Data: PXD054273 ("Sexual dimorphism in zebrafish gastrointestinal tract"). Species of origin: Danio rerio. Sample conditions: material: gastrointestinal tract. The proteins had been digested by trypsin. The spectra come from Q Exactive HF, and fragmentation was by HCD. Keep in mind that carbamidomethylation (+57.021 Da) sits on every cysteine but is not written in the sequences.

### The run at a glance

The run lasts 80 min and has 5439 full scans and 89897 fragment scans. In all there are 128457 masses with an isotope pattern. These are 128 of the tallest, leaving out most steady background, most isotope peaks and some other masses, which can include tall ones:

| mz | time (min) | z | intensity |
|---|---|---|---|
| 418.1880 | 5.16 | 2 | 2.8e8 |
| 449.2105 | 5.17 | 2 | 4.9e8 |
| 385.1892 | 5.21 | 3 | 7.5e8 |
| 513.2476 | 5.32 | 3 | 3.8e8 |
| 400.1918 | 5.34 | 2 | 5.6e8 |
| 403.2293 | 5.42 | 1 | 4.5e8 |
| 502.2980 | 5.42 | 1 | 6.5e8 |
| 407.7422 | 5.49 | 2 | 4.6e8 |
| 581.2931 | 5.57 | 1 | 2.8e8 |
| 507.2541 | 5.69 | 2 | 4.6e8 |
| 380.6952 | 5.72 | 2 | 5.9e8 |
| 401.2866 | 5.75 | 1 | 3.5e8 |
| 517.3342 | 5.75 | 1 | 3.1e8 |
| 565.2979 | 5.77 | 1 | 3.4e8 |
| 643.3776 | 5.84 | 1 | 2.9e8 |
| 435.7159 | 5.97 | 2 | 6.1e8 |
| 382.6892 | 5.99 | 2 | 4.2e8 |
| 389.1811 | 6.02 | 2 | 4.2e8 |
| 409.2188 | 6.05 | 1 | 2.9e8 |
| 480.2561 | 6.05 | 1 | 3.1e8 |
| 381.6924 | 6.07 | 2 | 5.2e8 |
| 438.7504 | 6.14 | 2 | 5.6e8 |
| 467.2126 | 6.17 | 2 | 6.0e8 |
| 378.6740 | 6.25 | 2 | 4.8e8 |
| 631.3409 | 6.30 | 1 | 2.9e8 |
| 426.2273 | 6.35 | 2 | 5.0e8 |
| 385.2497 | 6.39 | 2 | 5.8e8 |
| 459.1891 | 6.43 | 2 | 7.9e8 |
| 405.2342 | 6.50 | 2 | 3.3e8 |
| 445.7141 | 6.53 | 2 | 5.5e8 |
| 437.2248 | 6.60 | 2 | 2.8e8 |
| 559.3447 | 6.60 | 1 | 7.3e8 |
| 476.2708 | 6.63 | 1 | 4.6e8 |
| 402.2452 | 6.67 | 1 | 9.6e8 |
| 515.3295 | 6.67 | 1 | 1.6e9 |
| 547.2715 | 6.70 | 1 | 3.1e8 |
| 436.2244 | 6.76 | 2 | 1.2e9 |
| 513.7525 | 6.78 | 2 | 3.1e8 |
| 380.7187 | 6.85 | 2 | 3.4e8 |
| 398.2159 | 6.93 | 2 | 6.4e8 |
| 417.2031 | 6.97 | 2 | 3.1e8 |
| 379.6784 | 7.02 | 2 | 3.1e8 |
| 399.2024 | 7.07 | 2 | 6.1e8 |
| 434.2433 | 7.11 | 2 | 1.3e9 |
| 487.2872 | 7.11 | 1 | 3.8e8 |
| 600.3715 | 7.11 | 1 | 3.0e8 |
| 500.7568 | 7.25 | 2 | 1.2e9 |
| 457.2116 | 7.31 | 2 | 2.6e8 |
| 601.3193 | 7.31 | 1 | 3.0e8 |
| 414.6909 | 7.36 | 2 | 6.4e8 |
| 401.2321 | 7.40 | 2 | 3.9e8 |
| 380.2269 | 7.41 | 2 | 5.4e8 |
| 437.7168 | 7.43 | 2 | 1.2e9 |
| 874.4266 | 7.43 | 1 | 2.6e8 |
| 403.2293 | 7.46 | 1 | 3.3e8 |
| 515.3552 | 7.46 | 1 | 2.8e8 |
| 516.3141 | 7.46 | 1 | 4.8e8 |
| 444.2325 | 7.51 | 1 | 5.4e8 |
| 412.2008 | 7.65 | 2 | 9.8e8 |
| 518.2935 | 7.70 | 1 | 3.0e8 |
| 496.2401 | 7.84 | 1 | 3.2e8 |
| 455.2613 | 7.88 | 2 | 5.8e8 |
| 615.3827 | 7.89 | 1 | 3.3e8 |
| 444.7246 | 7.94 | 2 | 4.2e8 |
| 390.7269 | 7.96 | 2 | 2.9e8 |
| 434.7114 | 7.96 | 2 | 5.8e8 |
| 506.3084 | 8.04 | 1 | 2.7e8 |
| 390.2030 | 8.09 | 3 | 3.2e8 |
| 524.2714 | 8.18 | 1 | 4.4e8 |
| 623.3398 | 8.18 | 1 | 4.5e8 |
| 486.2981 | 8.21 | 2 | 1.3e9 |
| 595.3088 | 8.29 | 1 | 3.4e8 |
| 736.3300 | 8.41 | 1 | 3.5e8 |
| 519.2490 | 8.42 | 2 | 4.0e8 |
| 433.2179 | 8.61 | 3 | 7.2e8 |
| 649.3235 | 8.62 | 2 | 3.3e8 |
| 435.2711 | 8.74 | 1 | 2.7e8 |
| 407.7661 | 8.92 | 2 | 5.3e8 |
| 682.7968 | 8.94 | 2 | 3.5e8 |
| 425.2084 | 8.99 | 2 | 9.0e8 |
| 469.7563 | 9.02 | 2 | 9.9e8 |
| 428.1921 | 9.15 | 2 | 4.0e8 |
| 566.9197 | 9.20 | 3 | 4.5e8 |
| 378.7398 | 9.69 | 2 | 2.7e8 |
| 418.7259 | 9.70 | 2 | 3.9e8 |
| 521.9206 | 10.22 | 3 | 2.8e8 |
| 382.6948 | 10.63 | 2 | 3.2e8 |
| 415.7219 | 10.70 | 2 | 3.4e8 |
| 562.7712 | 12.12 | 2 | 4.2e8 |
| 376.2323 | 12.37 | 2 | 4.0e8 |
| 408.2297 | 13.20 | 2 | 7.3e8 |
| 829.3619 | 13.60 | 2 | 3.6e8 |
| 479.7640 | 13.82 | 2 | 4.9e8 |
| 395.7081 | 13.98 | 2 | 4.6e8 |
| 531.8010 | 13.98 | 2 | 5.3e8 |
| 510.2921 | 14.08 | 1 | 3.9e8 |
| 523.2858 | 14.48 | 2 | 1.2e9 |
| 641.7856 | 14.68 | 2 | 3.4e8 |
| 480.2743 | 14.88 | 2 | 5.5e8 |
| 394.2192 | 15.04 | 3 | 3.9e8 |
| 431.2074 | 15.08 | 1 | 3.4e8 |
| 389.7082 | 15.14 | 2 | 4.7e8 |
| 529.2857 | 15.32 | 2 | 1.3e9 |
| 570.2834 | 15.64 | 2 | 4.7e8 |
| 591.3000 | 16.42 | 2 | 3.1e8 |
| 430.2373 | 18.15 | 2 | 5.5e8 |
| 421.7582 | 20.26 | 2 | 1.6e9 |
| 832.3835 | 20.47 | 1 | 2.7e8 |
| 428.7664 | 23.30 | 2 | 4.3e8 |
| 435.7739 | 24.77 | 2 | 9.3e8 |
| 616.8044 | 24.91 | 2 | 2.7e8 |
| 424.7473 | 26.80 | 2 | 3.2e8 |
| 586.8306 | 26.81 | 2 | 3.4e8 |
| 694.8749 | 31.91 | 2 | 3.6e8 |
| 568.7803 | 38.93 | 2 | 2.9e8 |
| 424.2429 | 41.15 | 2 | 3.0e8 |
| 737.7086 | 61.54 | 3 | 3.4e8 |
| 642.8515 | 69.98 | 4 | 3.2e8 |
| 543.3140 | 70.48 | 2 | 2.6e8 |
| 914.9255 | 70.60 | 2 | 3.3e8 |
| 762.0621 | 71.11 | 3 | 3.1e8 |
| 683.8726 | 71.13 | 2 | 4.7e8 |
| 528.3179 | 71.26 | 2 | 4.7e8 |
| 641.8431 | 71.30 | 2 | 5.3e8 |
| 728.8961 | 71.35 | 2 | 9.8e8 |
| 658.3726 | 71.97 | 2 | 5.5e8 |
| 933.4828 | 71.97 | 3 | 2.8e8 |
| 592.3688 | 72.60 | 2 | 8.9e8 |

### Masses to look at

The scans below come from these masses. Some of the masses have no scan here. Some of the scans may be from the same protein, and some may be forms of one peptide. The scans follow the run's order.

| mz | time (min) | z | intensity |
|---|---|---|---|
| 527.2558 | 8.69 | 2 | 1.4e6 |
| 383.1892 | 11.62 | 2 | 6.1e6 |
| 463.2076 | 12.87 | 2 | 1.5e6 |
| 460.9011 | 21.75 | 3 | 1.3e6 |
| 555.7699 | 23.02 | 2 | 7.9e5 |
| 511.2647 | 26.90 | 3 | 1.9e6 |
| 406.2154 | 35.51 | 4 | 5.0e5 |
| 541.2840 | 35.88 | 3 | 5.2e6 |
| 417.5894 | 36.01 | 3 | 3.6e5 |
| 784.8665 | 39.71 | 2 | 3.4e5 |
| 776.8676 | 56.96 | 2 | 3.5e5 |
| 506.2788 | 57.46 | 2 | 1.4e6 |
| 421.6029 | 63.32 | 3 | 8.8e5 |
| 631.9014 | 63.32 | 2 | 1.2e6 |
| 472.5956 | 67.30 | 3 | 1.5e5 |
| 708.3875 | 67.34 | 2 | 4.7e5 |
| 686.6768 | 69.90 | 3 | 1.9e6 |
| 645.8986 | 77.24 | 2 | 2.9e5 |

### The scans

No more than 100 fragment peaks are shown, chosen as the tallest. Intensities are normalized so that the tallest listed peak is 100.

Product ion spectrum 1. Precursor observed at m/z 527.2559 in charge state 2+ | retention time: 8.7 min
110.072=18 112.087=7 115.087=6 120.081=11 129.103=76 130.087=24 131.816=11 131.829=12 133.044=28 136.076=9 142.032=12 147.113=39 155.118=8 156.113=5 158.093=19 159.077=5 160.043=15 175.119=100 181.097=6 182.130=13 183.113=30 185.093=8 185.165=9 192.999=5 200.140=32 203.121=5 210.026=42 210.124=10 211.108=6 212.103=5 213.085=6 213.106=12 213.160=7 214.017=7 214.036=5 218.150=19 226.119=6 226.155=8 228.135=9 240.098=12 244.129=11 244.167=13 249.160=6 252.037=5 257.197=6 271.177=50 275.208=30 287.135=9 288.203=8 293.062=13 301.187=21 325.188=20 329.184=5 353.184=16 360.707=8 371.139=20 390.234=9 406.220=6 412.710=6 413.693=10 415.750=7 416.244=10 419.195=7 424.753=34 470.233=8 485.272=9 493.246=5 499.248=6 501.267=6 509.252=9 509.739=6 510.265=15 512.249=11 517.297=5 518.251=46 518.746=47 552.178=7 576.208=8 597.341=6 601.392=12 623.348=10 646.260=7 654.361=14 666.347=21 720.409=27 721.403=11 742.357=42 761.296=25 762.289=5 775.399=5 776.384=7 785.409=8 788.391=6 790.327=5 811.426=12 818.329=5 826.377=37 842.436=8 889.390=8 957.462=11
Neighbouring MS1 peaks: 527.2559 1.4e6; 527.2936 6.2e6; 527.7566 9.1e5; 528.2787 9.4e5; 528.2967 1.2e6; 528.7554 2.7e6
Interpretation: QVCFEDKK, probability 99%
Annotation:
* 120.08 = immonium F
* 129.10 = y1-H2O
* 130.09 = y1-NH3
* 133.04 = immonium C(cam)
* 147.11 = y1
* 200.14 = a2
* 210.12 = b2-H2O
* 211.11 = b2-NH3
* 228.14 = b2
* 257.20 = y2-H2O
* 275.21 = y2
* 371.14 = b3-NH3
* 390.23 = y3
* 413.69 = y6^2
* 501.27 = y4-H2O
* 518.25 = precursor-H2O^2
* 518.75 = precursor-NH3^2
* 552.18 = CFED internal
* 666.35 = y5
* 761.30 = b6-H2O
* 826.38 = y6
* 889.39 = b7-H2O

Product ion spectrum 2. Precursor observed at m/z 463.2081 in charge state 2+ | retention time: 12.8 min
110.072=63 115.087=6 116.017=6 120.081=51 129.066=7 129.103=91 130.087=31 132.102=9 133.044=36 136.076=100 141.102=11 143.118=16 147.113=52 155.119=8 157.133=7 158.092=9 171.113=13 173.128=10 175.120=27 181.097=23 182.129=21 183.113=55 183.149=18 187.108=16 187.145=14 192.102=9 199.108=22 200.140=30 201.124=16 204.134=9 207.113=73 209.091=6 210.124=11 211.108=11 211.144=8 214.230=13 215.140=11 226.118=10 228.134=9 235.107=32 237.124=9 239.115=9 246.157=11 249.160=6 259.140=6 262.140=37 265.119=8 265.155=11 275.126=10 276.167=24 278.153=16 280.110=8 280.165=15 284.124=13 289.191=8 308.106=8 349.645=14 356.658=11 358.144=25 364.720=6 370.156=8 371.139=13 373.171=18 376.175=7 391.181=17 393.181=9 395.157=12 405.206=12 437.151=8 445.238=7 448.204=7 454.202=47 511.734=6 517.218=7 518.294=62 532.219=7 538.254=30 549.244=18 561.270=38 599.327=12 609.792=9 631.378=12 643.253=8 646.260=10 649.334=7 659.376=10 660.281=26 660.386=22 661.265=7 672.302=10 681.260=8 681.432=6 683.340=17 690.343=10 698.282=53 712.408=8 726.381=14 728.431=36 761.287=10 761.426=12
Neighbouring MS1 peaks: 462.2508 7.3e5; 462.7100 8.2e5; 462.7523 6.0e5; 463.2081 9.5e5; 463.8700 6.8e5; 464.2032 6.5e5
Compared with scan 1, the neutral mass is about 128.10 Da lighter. Recurring here: scan 1's b2 and y1. Shifted by that mass, divided by the ion's charge: scan 1's y3 to 262.14 (y2 here), y5 to 538.25 (y4 here), y6 to 698.28 (y5 here), y6^2 to 349.65 (y5^2 here).
Interpretation: QVCFEDK, probability 90%
Annotation:
* 120.08 = immonium F
* 129.10 = y1-H2O
* 130.09 = y1-NH3
* 133.04 = immonium C(cam)
* 147.11 = y1
* 200.14 = a2
* 210.12 = b2-H2O
* 211.11 = b2-NH3
* 228.13 = b2
* 262.14 = y2
* 349.65 = y5^2
* 370.16 = b3-H2O
* 371.14 = b3-NH3
* 373.17 = y3-H2O
* 391.18 = y3
* 437.15 = CFE internal
* 454.20 = precursor-H2O^2
* 538.25 = y4
* 646.26 = b5-H2O
* 681.26 = y5-NH3
* 698.28 = y5
* 761.29 = b6-H2O

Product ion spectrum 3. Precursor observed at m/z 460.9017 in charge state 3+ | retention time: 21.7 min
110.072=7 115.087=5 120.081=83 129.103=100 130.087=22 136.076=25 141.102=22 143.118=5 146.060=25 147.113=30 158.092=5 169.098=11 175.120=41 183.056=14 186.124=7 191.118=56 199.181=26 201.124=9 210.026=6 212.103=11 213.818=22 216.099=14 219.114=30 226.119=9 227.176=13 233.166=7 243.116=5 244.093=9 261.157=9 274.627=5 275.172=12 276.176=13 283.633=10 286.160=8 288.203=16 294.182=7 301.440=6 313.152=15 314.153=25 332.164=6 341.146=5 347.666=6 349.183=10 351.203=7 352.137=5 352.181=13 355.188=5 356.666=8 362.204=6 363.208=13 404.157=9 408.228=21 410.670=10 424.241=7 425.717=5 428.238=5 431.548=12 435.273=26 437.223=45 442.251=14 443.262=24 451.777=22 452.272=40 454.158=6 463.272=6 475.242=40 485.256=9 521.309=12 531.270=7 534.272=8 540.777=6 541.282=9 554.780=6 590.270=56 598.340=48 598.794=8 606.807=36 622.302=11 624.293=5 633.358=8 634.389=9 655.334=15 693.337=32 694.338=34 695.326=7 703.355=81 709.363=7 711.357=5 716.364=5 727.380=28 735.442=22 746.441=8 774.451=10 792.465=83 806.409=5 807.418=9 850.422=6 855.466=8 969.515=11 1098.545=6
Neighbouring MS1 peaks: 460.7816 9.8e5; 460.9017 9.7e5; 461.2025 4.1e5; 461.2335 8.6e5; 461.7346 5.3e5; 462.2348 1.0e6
Interpretation: APNENKEYFLR, probability 99%
Annotation:
* 120.08 = immonium F
* 136.08 = immonium Y
* 141.10 = a2
* 158.09 = y1-NH3
* 169.10 = b2
* 175.12 = y1
* 288.20 = y2
* 341.15 = PNE internal
* 355.19 = y5-H2O^2
* 428.24 = y6^2
* 435.27 = y3
* 437.22 = y10^3
* 485.26 = y7^2
* 540.78 = y8-H2O^2
* 598.34 = y4
* 606.81 = y9^2
* 655.33 = y10^2
* 709.36 = y5-H2O
* 727.38 = y5
* 855.47 = y6
* 969.52 = y7
* 1098.55 = y8

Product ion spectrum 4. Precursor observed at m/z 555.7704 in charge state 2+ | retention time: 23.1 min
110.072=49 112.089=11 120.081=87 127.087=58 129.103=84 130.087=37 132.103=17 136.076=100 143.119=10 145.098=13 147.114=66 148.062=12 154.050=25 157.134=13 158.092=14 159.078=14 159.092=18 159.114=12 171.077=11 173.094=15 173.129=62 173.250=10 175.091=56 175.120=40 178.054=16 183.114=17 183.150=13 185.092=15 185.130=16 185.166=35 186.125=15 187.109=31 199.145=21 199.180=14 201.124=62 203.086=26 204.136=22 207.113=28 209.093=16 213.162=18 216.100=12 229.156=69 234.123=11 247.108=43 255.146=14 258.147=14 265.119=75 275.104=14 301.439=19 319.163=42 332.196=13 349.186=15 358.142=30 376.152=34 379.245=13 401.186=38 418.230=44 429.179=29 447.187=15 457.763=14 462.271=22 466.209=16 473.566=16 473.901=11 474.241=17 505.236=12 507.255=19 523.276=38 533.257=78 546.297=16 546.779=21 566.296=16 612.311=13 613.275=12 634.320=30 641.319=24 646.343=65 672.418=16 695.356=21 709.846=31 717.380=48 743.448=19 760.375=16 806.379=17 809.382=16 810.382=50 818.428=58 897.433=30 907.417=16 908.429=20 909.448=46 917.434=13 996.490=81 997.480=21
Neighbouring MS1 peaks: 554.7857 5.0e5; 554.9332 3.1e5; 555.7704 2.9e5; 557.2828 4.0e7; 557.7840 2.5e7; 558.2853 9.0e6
Interpretation: EYTAIDVGDK, probability 99%
Annotation:
* 129.10 = y1-H2O
* 130.09 = y1-NH3
* 136.08 = immonium Y
* 147.11 = y1
* 265.12 = a2
* 275.10 = b2-H2O
* 319.16 = y3
* 376.15 = b3-H2O
* 418.23 = y4
* 447.19 = b4-H2O
* 533.26 = y5
* 646.34 = y6
* 717.38 = y7
* 818.43 = y8

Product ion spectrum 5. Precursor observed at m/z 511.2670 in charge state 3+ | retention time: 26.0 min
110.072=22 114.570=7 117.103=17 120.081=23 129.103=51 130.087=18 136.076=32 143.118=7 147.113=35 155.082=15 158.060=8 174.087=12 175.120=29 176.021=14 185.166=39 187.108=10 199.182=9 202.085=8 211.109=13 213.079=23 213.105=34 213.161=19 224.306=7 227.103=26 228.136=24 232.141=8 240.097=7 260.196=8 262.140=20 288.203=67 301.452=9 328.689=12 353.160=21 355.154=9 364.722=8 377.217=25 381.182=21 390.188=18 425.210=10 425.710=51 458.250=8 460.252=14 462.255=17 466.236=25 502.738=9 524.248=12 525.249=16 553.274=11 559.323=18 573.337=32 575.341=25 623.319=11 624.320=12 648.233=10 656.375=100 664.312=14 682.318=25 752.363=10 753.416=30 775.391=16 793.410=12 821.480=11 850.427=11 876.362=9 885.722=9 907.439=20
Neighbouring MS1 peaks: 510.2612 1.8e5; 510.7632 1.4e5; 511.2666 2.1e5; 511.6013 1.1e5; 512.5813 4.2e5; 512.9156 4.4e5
Interpretation: TNHLSEPPPGVDIR, probability 99%
Annotation:
* 110.07 = immonium H
* 175.12 = y1
* 288.20 = y2
* 328.69 = y6^2
* 353.16 = b3
* 377.22 = y7^2
* 381.18 = b7-H2O^2
* 390.19 = b7^2
* 553.27 = b5
* 559.32 = y5
* 656.38 = y6
* 664.31 = b6-H2O
* 682.32 = b6

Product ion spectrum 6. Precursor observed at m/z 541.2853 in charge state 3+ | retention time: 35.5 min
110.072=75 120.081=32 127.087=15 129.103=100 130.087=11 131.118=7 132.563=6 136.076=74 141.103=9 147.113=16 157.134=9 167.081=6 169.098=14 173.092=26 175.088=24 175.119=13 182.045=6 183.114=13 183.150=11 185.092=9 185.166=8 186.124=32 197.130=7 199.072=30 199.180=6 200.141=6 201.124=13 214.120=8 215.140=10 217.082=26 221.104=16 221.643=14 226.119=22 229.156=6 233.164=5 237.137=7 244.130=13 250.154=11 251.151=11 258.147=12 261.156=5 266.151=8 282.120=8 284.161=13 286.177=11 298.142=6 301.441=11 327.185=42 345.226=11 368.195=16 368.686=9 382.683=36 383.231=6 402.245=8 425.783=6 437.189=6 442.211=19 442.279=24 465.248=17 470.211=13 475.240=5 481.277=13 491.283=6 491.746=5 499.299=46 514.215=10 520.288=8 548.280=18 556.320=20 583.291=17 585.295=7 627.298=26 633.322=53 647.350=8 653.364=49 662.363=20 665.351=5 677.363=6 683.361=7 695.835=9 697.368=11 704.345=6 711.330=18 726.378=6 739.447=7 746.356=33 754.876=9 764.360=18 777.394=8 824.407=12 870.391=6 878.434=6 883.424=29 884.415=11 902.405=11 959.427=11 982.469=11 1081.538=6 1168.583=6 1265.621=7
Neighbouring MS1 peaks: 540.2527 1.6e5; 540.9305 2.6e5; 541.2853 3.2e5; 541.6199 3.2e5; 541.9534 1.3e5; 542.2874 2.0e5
Interpretation: LDKPSVVHYICYK, probability 99%
Annotation:
* 110.07 = immonium H
* 129.10 = y1-H2O
* 130.09 = y1-NH3
* 136.08 = immonium Y
* 147.11 = y1
* 201.12 = a2
* 266.15 = PSV-H2O internal
* 284.16 = PSV internal
* 286.18 = SVV internal
* 383.23 = PSVV internal
* 437.19 = YIC internal
* 442.21 = y6^2
* 465.25 = y11^3
* 470.21 = y3
* 491.75 = y7^2
* 520.29 = b9^2
* 583.29 = y4
* 633.32 = y10^2
* 697.37 = y11^2
* 739.45 = b7
* 746.36 = y5
* 754.88 = y12^2
* 883.42 = y6
* 982.47 = y7
* 1081.54 = y8
* 1168.58 = y9
* 1265.62 = y10

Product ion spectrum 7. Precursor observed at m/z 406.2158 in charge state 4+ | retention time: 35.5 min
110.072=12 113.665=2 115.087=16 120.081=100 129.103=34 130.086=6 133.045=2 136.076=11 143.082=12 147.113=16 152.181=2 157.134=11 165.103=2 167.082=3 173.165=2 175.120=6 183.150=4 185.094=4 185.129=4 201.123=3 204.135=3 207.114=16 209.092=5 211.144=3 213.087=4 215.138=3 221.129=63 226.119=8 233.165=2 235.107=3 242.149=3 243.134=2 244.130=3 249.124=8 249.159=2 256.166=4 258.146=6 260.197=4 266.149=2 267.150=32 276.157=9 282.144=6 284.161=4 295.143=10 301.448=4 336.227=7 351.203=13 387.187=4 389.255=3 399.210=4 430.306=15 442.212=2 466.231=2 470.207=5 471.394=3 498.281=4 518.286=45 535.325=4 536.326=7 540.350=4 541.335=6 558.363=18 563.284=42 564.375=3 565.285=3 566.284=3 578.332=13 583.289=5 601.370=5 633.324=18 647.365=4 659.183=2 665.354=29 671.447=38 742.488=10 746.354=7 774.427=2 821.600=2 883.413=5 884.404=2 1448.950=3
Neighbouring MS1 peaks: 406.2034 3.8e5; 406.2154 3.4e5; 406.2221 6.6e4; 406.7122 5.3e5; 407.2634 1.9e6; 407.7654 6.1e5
The same neutral mass as scan 6, in a different charge state and at about the same time. Recurring here: that scan's y1, y3, y4, y5, y6, y6^2 and y10^2.
Interpretation: LDKPSVVHYICYK, probability 90%
Annotation:
* 110.07 = immonium H
* 129.10 = y1-H2O
* 130.09 = y1-NH3
* 133.05 = immonium C(cam)
* 136.08 = immonium Y
* 147.11 = y1
* 201.12 = a2
* 295.14 = y6^3
* 442.21 = y6^2
* 470.21 = y3
* 565.29 = y4-H2O
* 583.29 = y4
* 633.32 = y10^2
* 746.35 = y5
* 883.41 = y6

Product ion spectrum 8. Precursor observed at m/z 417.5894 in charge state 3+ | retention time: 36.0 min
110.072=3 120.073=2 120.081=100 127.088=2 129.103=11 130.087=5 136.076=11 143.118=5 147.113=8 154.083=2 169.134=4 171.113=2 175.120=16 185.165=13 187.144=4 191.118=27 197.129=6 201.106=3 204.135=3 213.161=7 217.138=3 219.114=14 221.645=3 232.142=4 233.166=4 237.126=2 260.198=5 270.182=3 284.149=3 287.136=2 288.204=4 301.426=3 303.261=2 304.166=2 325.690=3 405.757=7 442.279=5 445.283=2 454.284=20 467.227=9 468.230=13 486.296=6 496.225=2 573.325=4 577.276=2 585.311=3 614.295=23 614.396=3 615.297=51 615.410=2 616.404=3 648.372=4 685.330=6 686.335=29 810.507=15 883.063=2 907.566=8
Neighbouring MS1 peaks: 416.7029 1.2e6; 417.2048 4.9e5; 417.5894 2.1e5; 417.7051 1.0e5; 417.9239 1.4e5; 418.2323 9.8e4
Interpretation: VLMPPVKPELK, probability 99%
Annotation:
* 129.10 = y1-H2O
* 130.09 = y1-NH3
* 147.11 = y1
* 185.17 = a2
* 213.16 = b2
* 260.20 = y2
* 405.76 = y7^2
* 445.28 = y8-H2O^2
* 454.28 = y8^2
* 486.30 = y4
* 614.40 = y5
* 810.51 = y7
* 907.57 = y8

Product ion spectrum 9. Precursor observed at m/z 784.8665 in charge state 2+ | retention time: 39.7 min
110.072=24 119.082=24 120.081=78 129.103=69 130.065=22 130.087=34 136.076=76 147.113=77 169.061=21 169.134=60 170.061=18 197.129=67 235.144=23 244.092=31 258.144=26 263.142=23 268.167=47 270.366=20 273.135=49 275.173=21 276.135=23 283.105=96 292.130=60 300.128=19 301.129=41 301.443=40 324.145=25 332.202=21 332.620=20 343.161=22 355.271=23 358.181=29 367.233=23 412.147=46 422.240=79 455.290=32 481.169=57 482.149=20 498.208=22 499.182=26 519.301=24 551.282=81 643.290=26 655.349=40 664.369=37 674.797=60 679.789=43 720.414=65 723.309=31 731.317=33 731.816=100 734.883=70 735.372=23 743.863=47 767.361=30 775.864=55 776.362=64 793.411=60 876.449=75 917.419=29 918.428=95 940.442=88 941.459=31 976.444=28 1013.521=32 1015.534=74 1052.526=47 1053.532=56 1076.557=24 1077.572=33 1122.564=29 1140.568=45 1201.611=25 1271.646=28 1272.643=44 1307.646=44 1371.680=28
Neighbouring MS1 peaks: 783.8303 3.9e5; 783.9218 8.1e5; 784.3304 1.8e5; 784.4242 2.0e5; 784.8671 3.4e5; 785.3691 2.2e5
Interpretation: QGNESIM(ox)EIEFQK, probability 99%
Annotation:
* 120.08 = immonium F
* 129.10 = y1-H2O
* 130.09 = y1-NH3
* 147.11 = y1
* 169.06 = b2-NH3
* 258.14 = y2-NH3
* 275.17 = y2
* 283.11 = b3-NH3
* 300.13 = b3
* 412.15 = b4-NH3
* 422.24 = y3
* 499.18 = b5-NH3
* 551.28 = y4
* 664.37 = y5
* 775.86 = precursor-H2O^2
* 776.36 = precursor-NH3^2
* 793.41 = y6
* 876.45 = y7-CH4SO
* 940.44 = y7
* 1053.53 = y8
* 1076.56 = y9-CH4SO
* 1122.56 = y9-H2O
* 1140.57 = y9

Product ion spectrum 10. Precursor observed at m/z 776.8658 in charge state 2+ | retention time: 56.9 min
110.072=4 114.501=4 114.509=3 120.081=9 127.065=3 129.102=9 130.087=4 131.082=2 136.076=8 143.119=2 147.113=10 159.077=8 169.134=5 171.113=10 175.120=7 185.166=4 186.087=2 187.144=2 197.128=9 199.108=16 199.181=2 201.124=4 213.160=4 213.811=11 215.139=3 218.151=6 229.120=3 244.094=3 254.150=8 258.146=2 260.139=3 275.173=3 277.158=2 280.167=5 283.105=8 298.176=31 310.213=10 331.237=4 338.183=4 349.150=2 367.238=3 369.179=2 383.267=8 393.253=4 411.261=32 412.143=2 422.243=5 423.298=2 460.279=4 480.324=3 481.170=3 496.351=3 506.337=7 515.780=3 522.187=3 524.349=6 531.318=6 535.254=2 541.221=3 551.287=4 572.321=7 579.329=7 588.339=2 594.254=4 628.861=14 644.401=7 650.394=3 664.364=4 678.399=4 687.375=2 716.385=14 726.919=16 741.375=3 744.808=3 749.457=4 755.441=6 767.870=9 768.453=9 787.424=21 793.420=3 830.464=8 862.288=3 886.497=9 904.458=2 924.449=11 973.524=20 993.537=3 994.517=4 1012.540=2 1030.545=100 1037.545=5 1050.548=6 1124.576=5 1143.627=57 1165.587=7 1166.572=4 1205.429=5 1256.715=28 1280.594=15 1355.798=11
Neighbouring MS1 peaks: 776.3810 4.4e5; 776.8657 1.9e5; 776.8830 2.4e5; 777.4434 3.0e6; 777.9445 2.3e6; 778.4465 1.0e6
Relative to scan 9, this peptide measures about 16.00 Da lighter. Shared peaks include scan 9's y1, y2, y3, y4, y5 and y6. Moved by the same mass: that scan's y7 to 924.45, y8 to 1037.55, y9 to 1124.58.
Interpretation: QGNESIMEIEFQK, probability 90%
Annotation:
* 120.08 = immonium F
* 129.10 = y1-H2O
* 130.09 = y1-NH3
* 147.11 = y1
* 186.09 = b2
* 258.15 = y2-NH3
* 275.17 = y2
* 283.11 = b3-NH3
* 412.14 = b4-NH3
* 422.24 = y3
* 551.29 = y4
* 664.36 = y5
* 767.87 = precursor-H2O^2
* 793.42 = y6
* 924.45 = y7
* 1037.55 = y8
* 1124.58 = y9
Likely also present: TPVLLGSVAHQIYR, 2+, precursor 777.44. Ions: y1 175.12, b2 199.11, b3 298.18, y2 338.18, b4 411.26, b5 524.35, y4 579.33, y5 716.39, y6 787.42, y7 886.50, y8 973.52, y9 1030.55, y11 1256.72, y12 1355.80

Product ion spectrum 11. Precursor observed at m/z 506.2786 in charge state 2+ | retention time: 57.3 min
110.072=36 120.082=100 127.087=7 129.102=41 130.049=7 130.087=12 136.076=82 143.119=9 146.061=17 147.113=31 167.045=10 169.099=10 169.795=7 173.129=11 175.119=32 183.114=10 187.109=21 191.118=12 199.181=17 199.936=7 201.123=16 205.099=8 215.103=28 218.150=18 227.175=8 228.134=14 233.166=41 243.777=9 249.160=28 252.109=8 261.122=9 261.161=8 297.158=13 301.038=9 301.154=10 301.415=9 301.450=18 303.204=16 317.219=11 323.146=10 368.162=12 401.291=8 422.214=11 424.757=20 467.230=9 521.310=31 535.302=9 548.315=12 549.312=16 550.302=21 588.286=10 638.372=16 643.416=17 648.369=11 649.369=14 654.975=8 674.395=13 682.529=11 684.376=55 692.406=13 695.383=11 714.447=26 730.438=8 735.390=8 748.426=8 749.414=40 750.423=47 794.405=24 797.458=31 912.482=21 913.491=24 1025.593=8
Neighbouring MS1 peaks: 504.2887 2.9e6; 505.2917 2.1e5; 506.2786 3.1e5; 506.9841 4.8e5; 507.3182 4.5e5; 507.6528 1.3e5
Interpretation: VDIYGFVAK, probability 99%
Annotation:
* 120.08 = immonium F
* 129.10 = y1-H2O
* 130.09 = y1-NH3
* 136.08 = immonium Y
* 147.11 = y1
* 187.11 = a2
* 201.12 = y2-NH3
* 215.10 = b2
* 218.15 = y2
* 261.16 = y5^2
* 317.22 = y3
* 368.16 = YGF internal
* 467.23 = YGFV internal
* 521.31 = y5
* 684.38 = y6
* 794.41 = b7
* 797.46 = y7
* 912.48 = y8
* 913.49 = y8 iso1

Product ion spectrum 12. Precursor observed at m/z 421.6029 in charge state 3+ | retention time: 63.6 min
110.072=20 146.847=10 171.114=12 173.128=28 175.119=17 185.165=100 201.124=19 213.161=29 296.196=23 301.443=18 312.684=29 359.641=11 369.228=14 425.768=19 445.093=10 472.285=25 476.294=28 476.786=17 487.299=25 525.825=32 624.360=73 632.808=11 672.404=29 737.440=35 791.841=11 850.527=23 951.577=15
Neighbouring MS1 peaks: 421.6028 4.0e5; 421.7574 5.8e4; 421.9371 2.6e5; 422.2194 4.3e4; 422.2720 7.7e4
Interpretation: VLVTLLHALQR, probability 99%
Annotation:
* 110.07 = immonium H
* 173.13 = VT-CO internal
* 175.12 = y1
* 185.17 = a2
* 201.12 = VT internal
* 213.16 = b2
* 312.68 = y5^2
* 369.23 = y6^2
* 425.77 = y7^2
* 476.29 = y8^2
* 487.30 = y4
* 525.83 = y9^2
* 624.36 = y5
* 737.44 = y6
* 850.53 = y7
* 951.58 = y8

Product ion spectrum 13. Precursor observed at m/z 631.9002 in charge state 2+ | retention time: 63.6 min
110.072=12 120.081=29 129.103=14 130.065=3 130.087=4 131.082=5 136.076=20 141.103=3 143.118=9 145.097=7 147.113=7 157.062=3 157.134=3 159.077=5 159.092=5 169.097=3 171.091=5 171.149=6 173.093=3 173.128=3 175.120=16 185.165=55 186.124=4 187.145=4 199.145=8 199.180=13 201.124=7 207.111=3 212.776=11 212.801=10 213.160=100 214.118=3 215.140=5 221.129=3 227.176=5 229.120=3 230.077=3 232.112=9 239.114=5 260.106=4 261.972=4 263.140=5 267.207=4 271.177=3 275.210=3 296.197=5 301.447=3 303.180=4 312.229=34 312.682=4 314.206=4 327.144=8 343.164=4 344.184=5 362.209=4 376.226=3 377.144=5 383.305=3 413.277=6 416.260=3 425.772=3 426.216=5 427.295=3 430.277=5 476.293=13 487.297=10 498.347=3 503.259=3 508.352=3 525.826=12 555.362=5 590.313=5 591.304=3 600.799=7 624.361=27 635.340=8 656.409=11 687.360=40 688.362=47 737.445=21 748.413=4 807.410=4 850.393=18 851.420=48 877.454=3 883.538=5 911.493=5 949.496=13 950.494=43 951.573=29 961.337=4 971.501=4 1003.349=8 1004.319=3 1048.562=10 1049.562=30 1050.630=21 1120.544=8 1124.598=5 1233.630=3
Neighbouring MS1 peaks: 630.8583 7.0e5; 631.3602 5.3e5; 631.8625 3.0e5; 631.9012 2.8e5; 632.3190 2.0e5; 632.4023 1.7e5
Same neutral mass as scan 12, at another charge and at about the same time. Recurring here: scan 12's y4, y5, y5^2, y6, y7^2, y8, y8^2 and y9^2.
Interpretation: VLVTLLHALQR, probability 99%
Annotation:
* 110.07 = immonium H
* 175.12 = y1
* 185.17 = a2
* 213.16 = b2
* 296.20 = LVT-H2O internal
* 303.18 = y2
* 312.23 = b3
* 312.68 = y5^2
* 314.21 = LVT internal
* 413.28 = b4
* 416.26 = y3
* 425.77 = y7^2
* 427.30 = LVTL internal
* 476.29 = y8^2
* 487.30 = y4
* 508.35 = b5-H2O
* 525.83 = y9^2
* 624.36 = y5
* 737.45 = y6
* 951.57 = y8
* 1050.63 = y9

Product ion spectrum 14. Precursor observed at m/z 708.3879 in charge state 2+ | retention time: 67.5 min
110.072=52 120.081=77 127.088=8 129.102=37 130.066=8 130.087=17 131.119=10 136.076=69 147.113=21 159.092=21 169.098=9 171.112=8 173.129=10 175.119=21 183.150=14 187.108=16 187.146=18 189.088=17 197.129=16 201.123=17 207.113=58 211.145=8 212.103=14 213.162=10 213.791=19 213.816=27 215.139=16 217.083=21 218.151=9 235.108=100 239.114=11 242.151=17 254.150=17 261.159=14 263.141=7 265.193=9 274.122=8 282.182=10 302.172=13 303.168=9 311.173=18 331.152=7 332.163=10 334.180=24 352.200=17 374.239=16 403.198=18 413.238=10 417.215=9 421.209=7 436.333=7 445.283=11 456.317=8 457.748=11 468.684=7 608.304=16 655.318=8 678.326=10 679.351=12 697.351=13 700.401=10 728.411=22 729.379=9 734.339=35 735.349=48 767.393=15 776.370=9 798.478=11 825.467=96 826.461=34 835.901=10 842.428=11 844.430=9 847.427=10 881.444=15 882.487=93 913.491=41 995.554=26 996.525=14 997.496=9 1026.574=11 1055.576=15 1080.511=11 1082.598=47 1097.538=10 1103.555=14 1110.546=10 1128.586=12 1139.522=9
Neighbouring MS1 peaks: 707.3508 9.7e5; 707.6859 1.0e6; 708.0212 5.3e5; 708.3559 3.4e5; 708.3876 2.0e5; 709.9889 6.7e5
Interpretation: AYVSLGPPWAGVAK, probability 99%
Annotation:
* 129.10 = y1-H2O
* 130.09 = y1-NH3
* 136.08 = immonium Y
* 147.11 = y1
* 159.09 = immonium W
* 201.12 = y2-NH3
* 207.11 = a2
* 218.15 = y2
* 235.11 = b2
* 334.18 = b3
* 374.24 = y4
* 403.20 = b4-H2O
* 413.24 = y8^2
* 421.21 = b4
* 445.28 = y5
* 728.41 = y7
* 825.47 = y8
* 882.49 = y9
* 995.55 = y10
* 1082.60 = y11

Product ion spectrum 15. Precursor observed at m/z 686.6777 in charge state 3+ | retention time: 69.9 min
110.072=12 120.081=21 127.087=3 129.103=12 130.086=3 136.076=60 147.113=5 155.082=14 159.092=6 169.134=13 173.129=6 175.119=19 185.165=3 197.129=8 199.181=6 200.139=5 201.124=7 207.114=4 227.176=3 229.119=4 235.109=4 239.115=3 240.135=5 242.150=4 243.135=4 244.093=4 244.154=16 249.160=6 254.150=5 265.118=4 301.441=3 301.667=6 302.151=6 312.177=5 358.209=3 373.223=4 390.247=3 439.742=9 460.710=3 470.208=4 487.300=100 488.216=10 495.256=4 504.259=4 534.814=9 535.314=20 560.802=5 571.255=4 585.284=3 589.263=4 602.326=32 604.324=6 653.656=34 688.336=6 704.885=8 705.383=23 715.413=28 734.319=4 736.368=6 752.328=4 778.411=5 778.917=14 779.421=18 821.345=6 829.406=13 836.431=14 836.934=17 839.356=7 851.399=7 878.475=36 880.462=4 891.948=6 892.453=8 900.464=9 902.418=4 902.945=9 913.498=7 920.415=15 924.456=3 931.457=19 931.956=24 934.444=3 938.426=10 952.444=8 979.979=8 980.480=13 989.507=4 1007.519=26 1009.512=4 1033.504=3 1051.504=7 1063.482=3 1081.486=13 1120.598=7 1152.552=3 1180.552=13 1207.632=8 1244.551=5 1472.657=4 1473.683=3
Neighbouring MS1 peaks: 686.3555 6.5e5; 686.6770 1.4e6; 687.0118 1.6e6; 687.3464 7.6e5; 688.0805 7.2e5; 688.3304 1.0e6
Interpretation: VPGFGETYSLEYLDPSKR, probability 99%
Annotation:
* 120.08 = immonium F
* 127.09 = PG-CO internal
* 136.08 = immonium Y
* 155.08 = PG internal
* 169.13 = a2
* 173.13 = SL-CO internal
* 175.12 = y1
* 197.13 = b2
* 201.12 = SL internal
* 229.12 = LD internal
* 243.14 = LE internal
* 244.15 = y4^2
* 254.15 = b3
* 265.12 = TY internal
* 301.67 = y5^2
* 302.15 = PGF internal
* 358.21 = y6^2
* 373.22 = y3-NH3
* 390.25 = y3
* 439.74 = y7^2
* 487.30 = y4
* 488.22 = PGFGE internal
* 495.26 = y8-H2O^2
* 504.26 = y8^2
* 560.80 = y9^2
* 589.26 = PGFGET internal
* 602.33 = y5
* 604.32 = y10^2
* 653.66 = y17^3
* 688.34 = b7
* 715.41 = y6
* 736.37 = y12^2
* 829.41 = y14^2
* 851.40 = b8
* 878.48 = y7
* 902.95 = y15^2
* 920.42 = b9-H2O
* 931.46 = y16^2
* 931.96 = y16^2 iso1
* 938.43 = b9
* 979.98 = y17^2
* 980.48 = y17^2 iso1
* 989.51 = y8-H2O
* 1007.52 = y8
* 1033.50 = b10-H2O
* 1051.50 = b10
* 1120.60 = y9
* 1152.55 = a11
* 1180.55 = b11
* 1207.63 = y10

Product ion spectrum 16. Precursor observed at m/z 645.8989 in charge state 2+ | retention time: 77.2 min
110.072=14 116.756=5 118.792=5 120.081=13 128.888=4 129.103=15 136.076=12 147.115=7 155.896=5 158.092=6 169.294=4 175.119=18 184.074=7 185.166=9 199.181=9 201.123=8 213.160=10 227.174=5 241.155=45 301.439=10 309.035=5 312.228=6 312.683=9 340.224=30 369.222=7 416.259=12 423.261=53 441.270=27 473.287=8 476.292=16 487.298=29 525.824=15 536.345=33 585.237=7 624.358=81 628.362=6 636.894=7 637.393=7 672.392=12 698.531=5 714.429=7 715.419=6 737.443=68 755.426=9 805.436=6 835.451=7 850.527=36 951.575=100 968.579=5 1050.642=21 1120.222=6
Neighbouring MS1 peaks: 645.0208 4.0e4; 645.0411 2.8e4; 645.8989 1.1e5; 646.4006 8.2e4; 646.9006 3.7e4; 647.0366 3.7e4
Against scan 12, this peptide measures about 28.00 Da heavier. The peaks in common include that scan's y5, y5^2, y6, y6^2, y7, y8, y8^2 and y9^2. Moved by the same mass: that scan's b2 to 241.16.
Interpretation: (fo)-VLVTLLHALQR, probability 90%
Annotation:
* 110.07 = immonium H
* 158.09 = y1-NH3
* 175.12 = y1
* 199.18 = LL-CO internal
* 201.12 = VT internal
* 213.16 = a2
* 227.17 = LL internal
* 241.16 = b2
* 312.23 = a3
* 312.68 = y5^2
* 340.22 = b3
* 369.22 = y6^2
* 416.26 = y3
* 423.26 = b4-H2O
* 441.27 = b4
* 476.29 = y8^2
* 487.30 = y4
* 525.82 = y9^2
* 536.35 = b5-H2O
* 624.36 = y5
* 636.89 = precursor-H2O^2
* 637.39 = precursor-H2O^2 iso1
* 737.44 = y6
* 850.53 = y7
* 951.58 = y8
* 1050.64 = y9

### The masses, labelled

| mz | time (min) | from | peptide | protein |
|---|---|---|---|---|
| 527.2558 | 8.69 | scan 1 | QVCFEDKK | ptprc |
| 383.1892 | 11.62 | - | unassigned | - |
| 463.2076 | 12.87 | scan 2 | QVCFEDK | ptprc |
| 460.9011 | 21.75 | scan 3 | APNENKEYFLR | pla2g15 |
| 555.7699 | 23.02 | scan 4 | EYTAIDVGDK | ptprc |
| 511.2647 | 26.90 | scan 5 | TNHLSEPPPGVDIR | pla2g15 |
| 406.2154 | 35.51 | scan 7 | LDKPSVVHYICYK | pla2g15 |
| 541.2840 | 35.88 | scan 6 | LDKPSVVHYICYK | pla2g15 |
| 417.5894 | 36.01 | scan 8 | VLMPPVKPELK | ptprc |
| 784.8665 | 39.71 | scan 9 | QGNESIM(ox)EIEFQK | ptprc |
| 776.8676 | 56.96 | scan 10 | QGNESIMEIEFQK | ptprc |
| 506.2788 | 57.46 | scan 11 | VDIYGFVAK | ptprc |
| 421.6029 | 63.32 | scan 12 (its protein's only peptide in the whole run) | VLVTLLHALQR | acat2 (rests on one peptide) |
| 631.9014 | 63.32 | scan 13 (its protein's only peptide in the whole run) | VLVTLLHALQR | acat2 (rests on one peptide) |
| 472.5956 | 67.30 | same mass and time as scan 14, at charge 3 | AYVSLGPPWAGVAK | pla2g15 |
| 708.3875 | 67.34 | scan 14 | AYVSLGPPWAGVAK | pla2g15 |
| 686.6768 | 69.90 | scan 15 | VPGFGETYSLEYLDPSKR | pla2g15 |
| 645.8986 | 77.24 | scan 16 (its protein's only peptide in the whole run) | (fo)-VLVTLLHALQR | acat2 (rests on one peptide) |

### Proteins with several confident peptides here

- Scans 1, 2, 4, 8, 9, 10 and 11: 6 peptides of Receptor-type tyrosine-protein phosphatase C isoform X1 (ptprc, A0AC58II58). These scans cover residues 465-482, 515-525, 1096-1104 and 1153-1165 of its 1542 residues.
- Scans 3, 5, 6, 7, 14 and 15: 5 peptides of Lysosomal phospholipase A and acyltransferase precursor (pla2g15, A0AB13A862). These scans cover residues 58-70, 104-135, 169-179 and 225-238 of its 415 residues.